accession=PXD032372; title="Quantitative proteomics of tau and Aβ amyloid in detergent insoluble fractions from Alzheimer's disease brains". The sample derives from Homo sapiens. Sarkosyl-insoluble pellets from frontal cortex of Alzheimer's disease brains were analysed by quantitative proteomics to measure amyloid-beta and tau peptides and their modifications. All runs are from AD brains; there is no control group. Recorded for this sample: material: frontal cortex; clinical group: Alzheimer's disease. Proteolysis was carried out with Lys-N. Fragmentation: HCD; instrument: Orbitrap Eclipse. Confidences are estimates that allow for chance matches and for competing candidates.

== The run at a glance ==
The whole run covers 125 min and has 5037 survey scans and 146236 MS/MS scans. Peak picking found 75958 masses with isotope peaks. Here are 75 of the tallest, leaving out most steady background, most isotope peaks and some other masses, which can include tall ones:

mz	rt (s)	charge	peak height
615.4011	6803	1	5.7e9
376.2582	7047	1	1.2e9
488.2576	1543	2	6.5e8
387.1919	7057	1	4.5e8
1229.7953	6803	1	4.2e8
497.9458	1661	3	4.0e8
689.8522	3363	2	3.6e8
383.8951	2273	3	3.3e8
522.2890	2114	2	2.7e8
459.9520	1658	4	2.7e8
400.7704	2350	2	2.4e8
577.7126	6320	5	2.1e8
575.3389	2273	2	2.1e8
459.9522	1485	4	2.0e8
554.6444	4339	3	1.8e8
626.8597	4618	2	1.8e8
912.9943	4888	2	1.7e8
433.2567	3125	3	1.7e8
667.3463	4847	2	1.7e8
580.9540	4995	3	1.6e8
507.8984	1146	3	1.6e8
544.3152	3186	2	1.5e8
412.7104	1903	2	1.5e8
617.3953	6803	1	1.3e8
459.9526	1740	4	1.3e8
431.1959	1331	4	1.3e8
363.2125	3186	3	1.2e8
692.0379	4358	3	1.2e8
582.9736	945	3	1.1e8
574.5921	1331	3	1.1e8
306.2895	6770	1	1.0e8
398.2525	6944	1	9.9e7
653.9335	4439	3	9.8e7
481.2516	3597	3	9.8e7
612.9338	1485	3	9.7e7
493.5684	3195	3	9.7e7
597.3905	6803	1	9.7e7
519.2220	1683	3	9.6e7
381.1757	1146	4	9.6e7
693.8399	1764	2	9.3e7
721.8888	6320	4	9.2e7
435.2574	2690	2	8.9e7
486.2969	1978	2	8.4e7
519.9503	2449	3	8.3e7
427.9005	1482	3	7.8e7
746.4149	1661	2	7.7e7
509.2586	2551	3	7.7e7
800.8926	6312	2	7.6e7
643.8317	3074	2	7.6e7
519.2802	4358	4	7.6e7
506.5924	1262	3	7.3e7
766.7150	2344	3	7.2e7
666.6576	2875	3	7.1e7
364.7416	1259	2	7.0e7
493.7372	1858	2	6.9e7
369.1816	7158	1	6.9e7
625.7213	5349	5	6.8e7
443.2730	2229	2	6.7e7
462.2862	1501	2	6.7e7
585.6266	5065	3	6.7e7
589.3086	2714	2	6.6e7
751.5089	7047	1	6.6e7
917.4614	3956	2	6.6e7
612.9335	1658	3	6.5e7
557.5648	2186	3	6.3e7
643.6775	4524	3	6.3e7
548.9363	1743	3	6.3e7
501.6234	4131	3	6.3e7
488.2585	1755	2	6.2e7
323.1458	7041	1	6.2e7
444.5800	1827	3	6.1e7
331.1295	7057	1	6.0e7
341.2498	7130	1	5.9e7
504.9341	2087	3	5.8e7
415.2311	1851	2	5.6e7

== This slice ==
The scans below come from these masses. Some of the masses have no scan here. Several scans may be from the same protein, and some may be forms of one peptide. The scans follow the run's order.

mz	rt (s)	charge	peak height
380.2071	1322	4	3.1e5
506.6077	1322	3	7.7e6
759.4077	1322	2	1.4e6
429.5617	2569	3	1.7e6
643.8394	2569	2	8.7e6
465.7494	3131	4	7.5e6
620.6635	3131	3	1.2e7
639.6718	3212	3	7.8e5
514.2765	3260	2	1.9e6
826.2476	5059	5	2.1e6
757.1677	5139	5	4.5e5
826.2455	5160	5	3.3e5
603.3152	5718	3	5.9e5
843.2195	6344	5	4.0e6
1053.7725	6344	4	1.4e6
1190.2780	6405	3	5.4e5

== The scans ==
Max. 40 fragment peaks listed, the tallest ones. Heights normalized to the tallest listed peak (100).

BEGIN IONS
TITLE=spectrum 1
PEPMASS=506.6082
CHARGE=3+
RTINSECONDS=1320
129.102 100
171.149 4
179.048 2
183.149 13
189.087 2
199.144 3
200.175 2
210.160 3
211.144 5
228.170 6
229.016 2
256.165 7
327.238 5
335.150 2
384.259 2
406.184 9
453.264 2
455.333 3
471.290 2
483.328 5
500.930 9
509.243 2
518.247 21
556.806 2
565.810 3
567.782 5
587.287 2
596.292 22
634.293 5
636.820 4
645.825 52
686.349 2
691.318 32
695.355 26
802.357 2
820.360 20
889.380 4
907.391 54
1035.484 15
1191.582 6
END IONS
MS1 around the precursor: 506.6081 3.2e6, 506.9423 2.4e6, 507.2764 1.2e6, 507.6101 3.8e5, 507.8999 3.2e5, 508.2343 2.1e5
Peptide: KVVGVKSEGEVARC[+57.0215]
Conf.: confident, 99%
Protein: Rab GDP dissociation inhibitor alpha (GDI1, P31150)
Identified fragments: 907.391 y8, 645.825 y12^2+, 691.318 y6, 695.355 y13^2+, 596.292 y11^2+, 518.247 y9^2+, 820.360 y7, 1035.484 y9, 406.184 y3, 500.930 precursor-NH3^3+, 256.165 internal-VVG, 228.170 b2, 1191.582 y11, 211.144 b2-NH3, 327.238 b3, 634.293 y5, 567.782 y10^2+, 483.328 b5, 889.380 y8-H2O, 171.149 internal-VV-CO, 636.820 y12-H2O^2+, 455.333 a5, 199.144 internal-VV, 210.160 b2-H2O, 179.048 y1, 686.349 y13-H2O^2+, 384.259 b4, 200.175 a2, 802.357 y7-H2O, 509.243 y9-H2O^2+, 587.287 y11-H2O^2+, 335.150 y2

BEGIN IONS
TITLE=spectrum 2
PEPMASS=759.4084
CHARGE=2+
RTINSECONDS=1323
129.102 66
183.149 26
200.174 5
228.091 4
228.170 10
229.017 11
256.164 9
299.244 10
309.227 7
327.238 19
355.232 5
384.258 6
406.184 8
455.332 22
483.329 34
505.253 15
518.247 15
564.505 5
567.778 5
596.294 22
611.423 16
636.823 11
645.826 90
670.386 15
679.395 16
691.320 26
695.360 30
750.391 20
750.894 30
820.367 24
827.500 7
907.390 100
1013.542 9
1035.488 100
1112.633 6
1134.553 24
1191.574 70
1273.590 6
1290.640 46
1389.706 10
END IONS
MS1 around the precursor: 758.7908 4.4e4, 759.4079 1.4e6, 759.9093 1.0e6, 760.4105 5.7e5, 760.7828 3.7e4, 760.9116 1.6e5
The same neutral mass as scan 1, at another charge and at about the same time. Shared peaks include scan 1's y8, y9, y9^2+, y10^2+, y11, y11^2+, y12^2+ and y13^2+.
Peptide: KVVGVKSEGEVARC[+57.0215]
Conf.: confident, 99%
Protein: Rab GDP dissociation inhibitor alpha (GDI1, P31150)
Identified fragments: 907.390 y8, 1035.488 y9, 645.826 y12^2+, 1191.574 y11, 1290.640 y12, 483.329 b5, 750.894 precursor-NH3^2+, 695.360 y13^2+, 691.320 y6, 1134.553 y10, 820.367 y7, 596.294 y11^2+, 455.332 a5, 327.238 b3, 611.423 b6, 505.253 y4, 518.247 y9^2+, 670.386 b13^2+, 636.823 y12-H2O^2+, 1389.706 y13, 299.244 a3, 228.170 b2, 256.164 internal-VVG, 406.184 y3, 309.227 b3-H2O, 827.500 b8, 384.258 b4, 1112.633 b11, 567.778 y10^2+, 355.232 internal-VVGV, 200.174 a2

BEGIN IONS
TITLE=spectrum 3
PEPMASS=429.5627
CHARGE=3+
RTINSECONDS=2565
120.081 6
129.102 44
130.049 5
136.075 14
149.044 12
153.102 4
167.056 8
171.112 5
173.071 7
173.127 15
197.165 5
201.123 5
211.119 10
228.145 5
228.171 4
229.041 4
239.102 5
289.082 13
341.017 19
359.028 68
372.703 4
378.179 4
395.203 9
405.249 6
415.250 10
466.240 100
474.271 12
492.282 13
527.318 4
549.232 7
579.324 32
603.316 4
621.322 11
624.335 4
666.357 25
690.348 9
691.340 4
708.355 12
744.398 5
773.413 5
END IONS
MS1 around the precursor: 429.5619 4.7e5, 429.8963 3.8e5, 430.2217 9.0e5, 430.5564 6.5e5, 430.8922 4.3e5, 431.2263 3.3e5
Peptide: KLYSESLARYG
Conf.: confident, 99%
Protein: Rab GDP dissociation inhibitor alpha (GDI1, P31150) (or a close relative)
Identified fragments: 466.240 y4, 579.324 y5, 666.357 y6, 173.127 internal-SL-CO, 136.075 Imm-Y, 492.282 b4, 474.271 b4-H2O, 708.355 b6, 621.322 b5, 395.203 y3, 690.348 b6-H2O, 405.249 b3, 201.123 internal-SL, 239.102 y2, 228.145 internal-AR, 378.179 y3-NH3, 603.316 b5-H2O

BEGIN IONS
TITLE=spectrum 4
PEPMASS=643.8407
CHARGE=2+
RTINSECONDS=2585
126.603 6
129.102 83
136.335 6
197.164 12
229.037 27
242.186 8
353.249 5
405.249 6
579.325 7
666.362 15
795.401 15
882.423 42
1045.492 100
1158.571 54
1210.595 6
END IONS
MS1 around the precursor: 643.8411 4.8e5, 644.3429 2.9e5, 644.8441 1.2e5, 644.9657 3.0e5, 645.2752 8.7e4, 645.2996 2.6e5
Same neutral mass as scan 3, at another charge and at about the same time. Recurring here: that scan's b3, y5 and y6.
Peptide: KLYSESLARYG
Conf.: confident, 99%
Protein: Rab GDP dissociation inhibitor alpha (GDI1, P31150) (or a close relative)
Identified fragments: 1045.492 y9, 1158.571 y10, 882.423 y8, 795.401 y7, 666.362 y6, 242.186 b2, 579.325 y5, 405.249 b3

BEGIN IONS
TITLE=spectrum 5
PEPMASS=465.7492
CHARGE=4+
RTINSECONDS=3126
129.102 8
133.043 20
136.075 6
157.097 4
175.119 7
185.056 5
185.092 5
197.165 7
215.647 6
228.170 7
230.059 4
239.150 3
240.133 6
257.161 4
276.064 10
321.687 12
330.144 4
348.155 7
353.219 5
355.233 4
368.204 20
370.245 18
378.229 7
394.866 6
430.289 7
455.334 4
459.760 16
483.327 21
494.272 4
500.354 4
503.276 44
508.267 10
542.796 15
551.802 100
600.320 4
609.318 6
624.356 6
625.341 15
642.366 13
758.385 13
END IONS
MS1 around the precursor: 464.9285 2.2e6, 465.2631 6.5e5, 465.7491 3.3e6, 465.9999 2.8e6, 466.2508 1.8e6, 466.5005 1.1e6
Peptide: KQLIC[+57.0215]DPSYIPDRVR
Conf.: confident, 99%
Protein: Rab GDP dissociation inhibitor alpha (GDI1, P31150)
Identified fragments: 551.802 y9^2+, 503.276 y8^2+, 483.327 b4, 133.043 Imm-C(cam), 368.204 y9^3+, 370.245 b3, 459.760 y7^2+, 542.796 y9-H2O^2+, 642.366 y5, 758.385 b6, 321.687 y5^2+, 276.064 internal-C[+57.0215]D, 378.229 y6^2+, 175.119 y1, 348.155 internal-PSY, 430.289 y3, 136.075 Imm-Y, 624.356 y5-H2O, 609.318 y10^2+, 215.647 y3^2+, 240.133 b2-NH3, 185.092 internal-PS, 353.219 b3-NH3, 330.144 internal-PSY-H2O, 355.233 internal-QLI, 455.334 a4, 257.161 b2, 494.272 y8-H2O^2+, 157.097 internal-PS-CO, 239.150 b2-H2O

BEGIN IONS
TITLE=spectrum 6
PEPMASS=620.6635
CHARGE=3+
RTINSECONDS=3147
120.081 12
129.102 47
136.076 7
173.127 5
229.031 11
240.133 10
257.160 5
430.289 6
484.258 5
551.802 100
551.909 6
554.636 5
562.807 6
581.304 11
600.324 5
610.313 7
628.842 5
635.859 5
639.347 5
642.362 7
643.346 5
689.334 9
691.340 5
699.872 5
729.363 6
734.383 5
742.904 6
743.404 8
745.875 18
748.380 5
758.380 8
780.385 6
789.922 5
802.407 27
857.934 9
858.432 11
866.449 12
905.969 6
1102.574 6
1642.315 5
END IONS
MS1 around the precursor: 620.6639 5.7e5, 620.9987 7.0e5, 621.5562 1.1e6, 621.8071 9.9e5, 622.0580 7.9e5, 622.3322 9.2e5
Same neutral mass as scan 5, in a different charge state and at about the same time. Shared peaks include scan 5's b2, b6, y3, y5 and y9^2+.
Peptide: KQLIC[+57.0215]DPSYIPDRVR
Conf.: confident, 99%
Protein: Rab GDP dissociation inhibitor alpha (GDI1, P31150)
Identified fragments: 551.802 y9^2+, 802.407 y13^2+, 745.875 y12^2+, 866.449 y14^2+, 120.081 b2-H2O^2+, 858.432 y14-NH3^2+ isotope, 240.133 b2-NH3, 857.934 y14-NH3^2+, 689.334 y11^2+, 758.380 b6, 642.362 y5, 136.076 Imm-Y, 430.289 y3, 600.324 y10-H2O^2+, 257.160 b2

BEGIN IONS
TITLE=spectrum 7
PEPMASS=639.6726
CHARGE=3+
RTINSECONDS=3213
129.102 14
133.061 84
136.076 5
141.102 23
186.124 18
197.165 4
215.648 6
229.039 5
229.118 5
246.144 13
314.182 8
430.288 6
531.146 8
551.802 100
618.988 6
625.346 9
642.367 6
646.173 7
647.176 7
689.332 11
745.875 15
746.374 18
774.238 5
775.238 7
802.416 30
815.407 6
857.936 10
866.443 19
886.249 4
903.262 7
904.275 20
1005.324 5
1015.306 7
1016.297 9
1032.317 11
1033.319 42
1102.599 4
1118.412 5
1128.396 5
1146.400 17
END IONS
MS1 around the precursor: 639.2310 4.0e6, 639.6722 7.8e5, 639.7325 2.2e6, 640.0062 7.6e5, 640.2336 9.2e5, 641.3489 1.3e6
Relative to scan 6, this peptide measures about 57.03 Da heavier. Shared peaks include that scan's y3, y5, y9^2+, y11^2+, y12^2+, y13^2+ and y14^2+. Shifted by that mass: that scan's b2 to 314.182, b6 to 815.407.
Peptide: K[+57.0215]QLIC[+57.0215]DPSYIPDRVR
Conf.: likely, 70%
Alternatives: [+57.0215]-KQLIC[+57.0215]DPSYIPDRVR, unlikely, 15%
Same sequence; the site is what is uncertain.
Protein: Rab GDP dissociation inhibitor alpha (GDI1, P31150)
Identified fragments for the first candidate: 551.802 y9^2+, 802.416 y13^2+, 866.443 y14^2+, 746.374 y12^2+ isotope, 745.875 y12^2+, 689.332 y11^2+, 857.936 y14-NH3^2+, 625.346 y5-NH3, 314.182 b2, 642.367 y5, 215.648 y3^2+, 430.288 y3, 815.407 b6, 136.076 Imm-Y, 1102.599 y9

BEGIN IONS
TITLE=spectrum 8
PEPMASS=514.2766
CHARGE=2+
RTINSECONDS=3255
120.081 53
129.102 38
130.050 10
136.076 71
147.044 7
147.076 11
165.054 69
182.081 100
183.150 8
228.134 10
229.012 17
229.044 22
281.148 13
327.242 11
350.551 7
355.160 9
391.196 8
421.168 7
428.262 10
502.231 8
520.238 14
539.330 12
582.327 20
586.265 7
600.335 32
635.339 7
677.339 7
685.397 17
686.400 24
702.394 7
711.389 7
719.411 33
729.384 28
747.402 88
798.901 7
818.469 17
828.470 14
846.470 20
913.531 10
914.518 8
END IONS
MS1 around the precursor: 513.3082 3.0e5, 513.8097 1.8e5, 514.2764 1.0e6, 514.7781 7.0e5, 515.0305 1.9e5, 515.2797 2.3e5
Peptide: KVVEGSFVY
Conf.: confident, 99%
Protein: Rab GDP dissociation inhibitor alpha (GDI1, P31150)
Identified fragments: 182.081 y1, 747.402 b7, 136.076 Imm-Y, 120.081 Imm-F, 719.411 a7, 600.335 b6, 846.470 b8, 582.327 b6-H2O, 281.148 y2, 327.242 b3, 391.196 internal-GSFV, 421.168 internal-EGSF

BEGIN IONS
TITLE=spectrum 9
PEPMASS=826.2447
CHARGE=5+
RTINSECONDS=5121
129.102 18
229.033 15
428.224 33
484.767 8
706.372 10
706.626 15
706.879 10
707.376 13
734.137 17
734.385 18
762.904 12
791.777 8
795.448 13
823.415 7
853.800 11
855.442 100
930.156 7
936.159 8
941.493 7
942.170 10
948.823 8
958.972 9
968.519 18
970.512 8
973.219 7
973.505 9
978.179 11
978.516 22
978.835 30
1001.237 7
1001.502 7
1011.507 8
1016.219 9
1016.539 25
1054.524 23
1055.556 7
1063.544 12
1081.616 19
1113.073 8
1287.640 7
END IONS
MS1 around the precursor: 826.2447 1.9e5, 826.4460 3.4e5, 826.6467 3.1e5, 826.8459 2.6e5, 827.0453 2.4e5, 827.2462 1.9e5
Peptide: KAGQVIRIIC[+57.0215]ILSHPIKN[+0.9840]TNDANSC[+57.0215]QIIIPQNQVNR
Conf.: unlikely, 15%
Alternatives: KAGQVIRIIC[+57.0215]ILSHPIKNTN[+0.9840]DANSC[+57.0215]QIIIPQNQVNR, unlikely, 15%; KAGQVIRIIC[+57.0215]ILSHPIKNTNDAN[+0.9840]SC[+57.0215]QIIIPQNQVNR, unlikely, 15%
Same sequence; the site is what is uncertain.
Protein: Rab GDP dissociation inhibitor alpha (GDI1, P31150), if the peptide is right
Identified fragments for the first candidate: 855.442 y7, 428.224 y7^2+, 978.516 b26^3+, 1081.616 y9, 968.519 y8, 1016.219 b27^3+, 484.767 y8^2+, 791.777 b21^3+

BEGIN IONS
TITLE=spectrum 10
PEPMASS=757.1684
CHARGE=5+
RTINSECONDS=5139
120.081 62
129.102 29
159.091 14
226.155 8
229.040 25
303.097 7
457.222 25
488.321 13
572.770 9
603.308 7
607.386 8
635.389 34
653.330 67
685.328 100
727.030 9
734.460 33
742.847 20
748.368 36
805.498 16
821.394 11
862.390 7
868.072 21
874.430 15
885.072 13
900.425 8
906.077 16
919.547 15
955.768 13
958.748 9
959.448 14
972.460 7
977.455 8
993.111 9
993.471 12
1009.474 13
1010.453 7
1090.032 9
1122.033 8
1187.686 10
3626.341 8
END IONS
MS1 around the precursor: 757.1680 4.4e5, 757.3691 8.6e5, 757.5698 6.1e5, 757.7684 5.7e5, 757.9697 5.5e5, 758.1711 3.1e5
Peptide: KFLVFVANFDENDPKTFEGVDPQTTSM[+15.9949]RDVYR
Conf.: probable, 90%
Protein: Rab GDP dissociation inhibitor alpha (GDI1, P31150)
Identified fragments: 685.328 y11^2+, 653.330 y11-CH4SO^2+, 120.081 Imm-F, 748.368 y19^3+, 635.389 b5, 734.460 b6, 457.222 y11^3+, 742.847 y12^2+, 906.077 y23^3+, 805.498 b7, 919.547 b8, 874.430 b15-NH3^2+, 488.321 b4, 1009.474 y17^2+, 572.770 y9^2+, 993.111 y25^3+, 1122.033 y19^2+, 226.155 internal-PK

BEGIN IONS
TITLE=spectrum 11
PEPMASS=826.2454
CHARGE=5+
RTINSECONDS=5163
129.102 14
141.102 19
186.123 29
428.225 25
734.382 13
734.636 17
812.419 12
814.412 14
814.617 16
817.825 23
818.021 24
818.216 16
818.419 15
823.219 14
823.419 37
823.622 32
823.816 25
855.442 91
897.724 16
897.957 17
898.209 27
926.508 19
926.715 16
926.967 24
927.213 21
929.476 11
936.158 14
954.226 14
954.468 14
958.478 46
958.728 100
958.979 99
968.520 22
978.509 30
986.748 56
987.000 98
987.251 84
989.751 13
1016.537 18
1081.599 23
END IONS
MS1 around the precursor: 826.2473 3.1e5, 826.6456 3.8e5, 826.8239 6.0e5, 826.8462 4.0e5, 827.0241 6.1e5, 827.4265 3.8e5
Peptide: KAGQVIRIIC[+57.0215]ILSHPIKN[+0.9840]TNDANSC[+57.0215]QIIIPQNQVNR
Conf.: unlikely, 15%
Alternatives: KAGQVIRIIC[+57.0215]ILSHPIKNTN[+0.9840]DANSC[+57.0215]QIIIPQNQVNR, unlikely, 15%; KAGQVIRIIC[+57.0215]ILSHPIKNTNDAN[+0.9840]SC[+57.0215]QIIIPQNQVNR, unlikely, 10%; KAGQVIRIIC[+57.0215]ILSHPIKNTNDANSC[+57.0215]QIIIPQNQVNR via the M+1 peak, unlikely, 5%
Protein: Rab GDP dissociation inhibitor alpha (GDI1, P31150), if the peptide is right
Identified fragments for the first candidate: 855.442 y7, 978.509 b26^3+, 428.225 y7^2+, 1081.599 y9, 968.520 y8, 814.412 y21^3+

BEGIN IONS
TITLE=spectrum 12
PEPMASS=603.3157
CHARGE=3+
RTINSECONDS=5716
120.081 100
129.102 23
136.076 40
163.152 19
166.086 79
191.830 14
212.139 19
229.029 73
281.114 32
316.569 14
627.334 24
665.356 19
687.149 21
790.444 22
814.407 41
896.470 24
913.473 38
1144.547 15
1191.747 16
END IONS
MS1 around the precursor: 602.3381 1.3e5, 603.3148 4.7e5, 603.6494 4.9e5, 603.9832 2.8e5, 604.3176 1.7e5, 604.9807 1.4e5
Peptide: KM[+15.9949]LLYTEVTRYLDF
Conf.: probable, 90%
Protein: Rab GDP dissociation inhibitor alpha (GDI1, P31150) (or a close relative)
Identified fragments: 120.081 Imm-F, 166.086 y1, 814.407 y6, 136.076 Imm-Y, 913.473 y7, 281.114 y2, 212.139 b2-CH4SO

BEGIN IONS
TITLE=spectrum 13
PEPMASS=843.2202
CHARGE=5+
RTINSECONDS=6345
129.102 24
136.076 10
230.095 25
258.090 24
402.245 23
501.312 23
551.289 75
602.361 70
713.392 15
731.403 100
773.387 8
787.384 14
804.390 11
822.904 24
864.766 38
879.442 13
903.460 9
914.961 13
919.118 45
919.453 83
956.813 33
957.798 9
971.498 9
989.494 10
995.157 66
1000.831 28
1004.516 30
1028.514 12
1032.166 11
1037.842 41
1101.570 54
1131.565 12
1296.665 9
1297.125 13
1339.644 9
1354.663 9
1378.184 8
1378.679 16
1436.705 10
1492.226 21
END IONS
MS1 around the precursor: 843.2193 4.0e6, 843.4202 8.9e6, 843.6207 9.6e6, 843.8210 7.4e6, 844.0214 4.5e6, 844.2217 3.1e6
Peptide: KFDLGQDVIDFTGHALALYRTDDYLDQPC[+57.0215]LETVNRI
Conf.: confident, 99%
Protein: Rab GDP dissociation inhibitor alpha (GDI1, P31150)
Identified fragments: 731.403 y6, 919.453 b24^3+ isotope, 551.289 y9^2+, 602.361 y5, 995.157 b26^3+, 1101.570 y9, 919.118 b24^3+, 1037.842 b27^3+, 864.766 b23^3+, 956.813 b25^3+, 1004.516 y8, 230.095 internal-PC[+57.0215]-CO, 258.090 internal-PC[+57.0215], 822.904 b15^2+, 501.312 y4, 402.245 y3, 1492.226 b26^2+, 1378.679 b24^2+ isotope, 713.392 y6-H2O, 787.384 b14^2+, 879.442 b16^2+, 914.961 b17^2+, 1131.565 b10, 804.390 b7, 136.076 Imm-Y, 1436.705 b13, 903.460 b8, 971.498 b18^2+, 1378.184 b24^2+

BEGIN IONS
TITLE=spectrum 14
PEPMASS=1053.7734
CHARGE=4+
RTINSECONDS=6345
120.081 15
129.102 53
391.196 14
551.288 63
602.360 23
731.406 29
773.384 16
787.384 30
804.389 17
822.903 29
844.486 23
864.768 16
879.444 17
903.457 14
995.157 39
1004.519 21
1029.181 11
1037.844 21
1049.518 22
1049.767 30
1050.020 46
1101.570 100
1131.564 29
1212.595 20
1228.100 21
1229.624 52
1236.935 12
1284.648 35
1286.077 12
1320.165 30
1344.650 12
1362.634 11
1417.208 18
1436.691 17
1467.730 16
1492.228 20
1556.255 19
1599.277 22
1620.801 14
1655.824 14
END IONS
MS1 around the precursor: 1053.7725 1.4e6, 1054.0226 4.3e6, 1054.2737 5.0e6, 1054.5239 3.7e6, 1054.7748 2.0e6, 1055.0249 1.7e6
Same neutral mass as scan 13, in a different charge state and at about the same time. Recurring here: that scan's b26^2+, b26^3+, b27^3+, y5, y6, y8, y9 and y9^2+.
Peptide: KFDLGQDVIDFTGHALALYRTDDYLDQPC[+57.0215]LETVNRI
Conf.: confident, 99%
Protein: Rab GDP dissociation inhibitor alpha (GDI1, P31150)
Identified fragments: 1101.570 y9, 551.288 y9^2+, 1229.624 y10, 1050.020 precursor-NH3^4+ 2nd isotope, 995.157 b26^3+, 1284.648 y21^2+, 787.384 b14^2+, 1320.165 y22^2+, 1049.767 precursor-NH3^4+ isotope, 822.903 b15^2+, 731.406 y6, 1131.564 b10, 844.486 y7, 602.360 y5, 1049.518 precursor-NH3^4+, 1037.844 b27^3+, 1228.100 y20^2+, 1004.519 y8, 1212.595 y10-NH3, 1492.228 b26^2+, 1556.255 b27^2+, 1417.208 y24^2+, 1436.691 b13, 804.389 b7, 879.444 b16^2+, 864.768 b23^3+, 1467.730 y25^2+, 120.081 Imm-F, 1620.801 y13, 903.457 b8, 391.196 b3, 1344.650 y11, 1236.935 y32^3+

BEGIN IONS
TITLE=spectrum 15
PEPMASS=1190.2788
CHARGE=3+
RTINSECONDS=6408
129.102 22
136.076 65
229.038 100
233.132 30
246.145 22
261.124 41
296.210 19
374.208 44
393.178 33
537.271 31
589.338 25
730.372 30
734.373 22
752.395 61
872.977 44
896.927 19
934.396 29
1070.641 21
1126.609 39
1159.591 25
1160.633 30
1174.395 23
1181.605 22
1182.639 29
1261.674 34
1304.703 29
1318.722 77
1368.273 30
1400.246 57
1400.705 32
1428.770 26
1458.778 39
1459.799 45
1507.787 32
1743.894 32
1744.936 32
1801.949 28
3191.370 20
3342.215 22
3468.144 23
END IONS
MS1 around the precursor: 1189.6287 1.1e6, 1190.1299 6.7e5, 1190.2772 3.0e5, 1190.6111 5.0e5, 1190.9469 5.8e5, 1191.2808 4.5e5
Peptide: KSPYLYPLYGLGELPQGFARLSAIYGGTYM[+15.9949]LN
Conf.: possible, 60%
Protein: Rab GDP dissociation inhibitor alpha (GDI1, P31150) (or a close relative), if the peptide is right
Identified fragments: 136.076 Imm-Y, 752.395 b6, 374.208 internal-PYL, 1261.674 b23^2+, 393.178 y3, 1400.705 y26-NH3^2+, 537.271 internal-PYLY, 934.396 y8, 1182.639 b10, 1801.949 b16-H2O, 589.338 b5, 734.373 b6-H2O, 246.145 y2

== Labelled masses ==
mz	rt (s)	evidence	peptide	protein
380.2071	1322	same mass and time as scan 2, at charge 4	KVVGVKSEGEVARC[+57.0215]	GDI1
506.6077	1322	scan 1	KVVGVKSEGEVARC[+57.0215]	GDI1
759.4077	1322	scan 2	KVVGVKSEGEVARC[+57.0215]	GDI1
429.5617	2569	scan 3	KLYSESLARYG	GDI1 (or a close relative)
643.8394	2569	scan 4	KLYSESLARYG	GDI1 (or a close relative)
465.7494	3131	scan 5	KQLIC[+57.0215]DPSYIPDRVR	GDI1
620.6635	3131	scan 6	KQLIC[+57.0215]DPSYIPDRVR	GDI1
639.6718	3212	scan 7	K[+57.0215]QLIC[+57.0215]DPSYIPDRVR (site uncertain)	GDI1
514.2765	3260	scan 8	KVVEGSFVY	GDI1
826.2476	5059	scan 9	KAGQVIRIIC[+57.0215]ILSHPIKN[+0.9840]TNDANSC[+57.0215]QIIIPQNQVNR (only a guess)	GDI1, if the peptide is right
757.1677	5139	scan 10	KFLVFVANFDENDPKTFEGVDPQTTSM[+15.9949]RDVYR	GDI1
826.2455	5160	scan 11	KAGQVIRIIC[+57.0215]ILSHPIKN[+0.9840]TNDANSC[+57.0215]QIIIPQNQVNR (only a guess)	GDI1, if the peptide is right
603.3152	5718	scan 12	KM[+15.9949]LLYTEVTRYLDF	GDI1 (or a close relative)
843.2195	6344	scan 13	KFDLGQDVIDFTGHALALYRTDDYLDQPC[+57.0215]LETVNRI	GDI1
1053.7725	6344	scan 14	KFDLGQDVIDFTGHALALYRTDDYLDQPC[+57.0215]LETVNRI	GDI1
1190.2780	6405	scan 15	KSPYLYPLYGLGELPQGFARLSAIYGGTYM[+15.9949]LN (uncertain)	GDI1 (or a close relative), if the peptide is right

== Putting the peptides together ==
- Scans 1, 2, 3, 4, 5, 6, 7, 8, 10, 12, 13 and 14: 7 peptides of Rab GDP dissociation inhibitor alpha (GDI1, P31150). These scans cover residues 89-111, 142-220 and 264-292 of its 447 residues. 2 of the peptides could also come from a close relative. Scans 9, 11 and 15 may belong here too.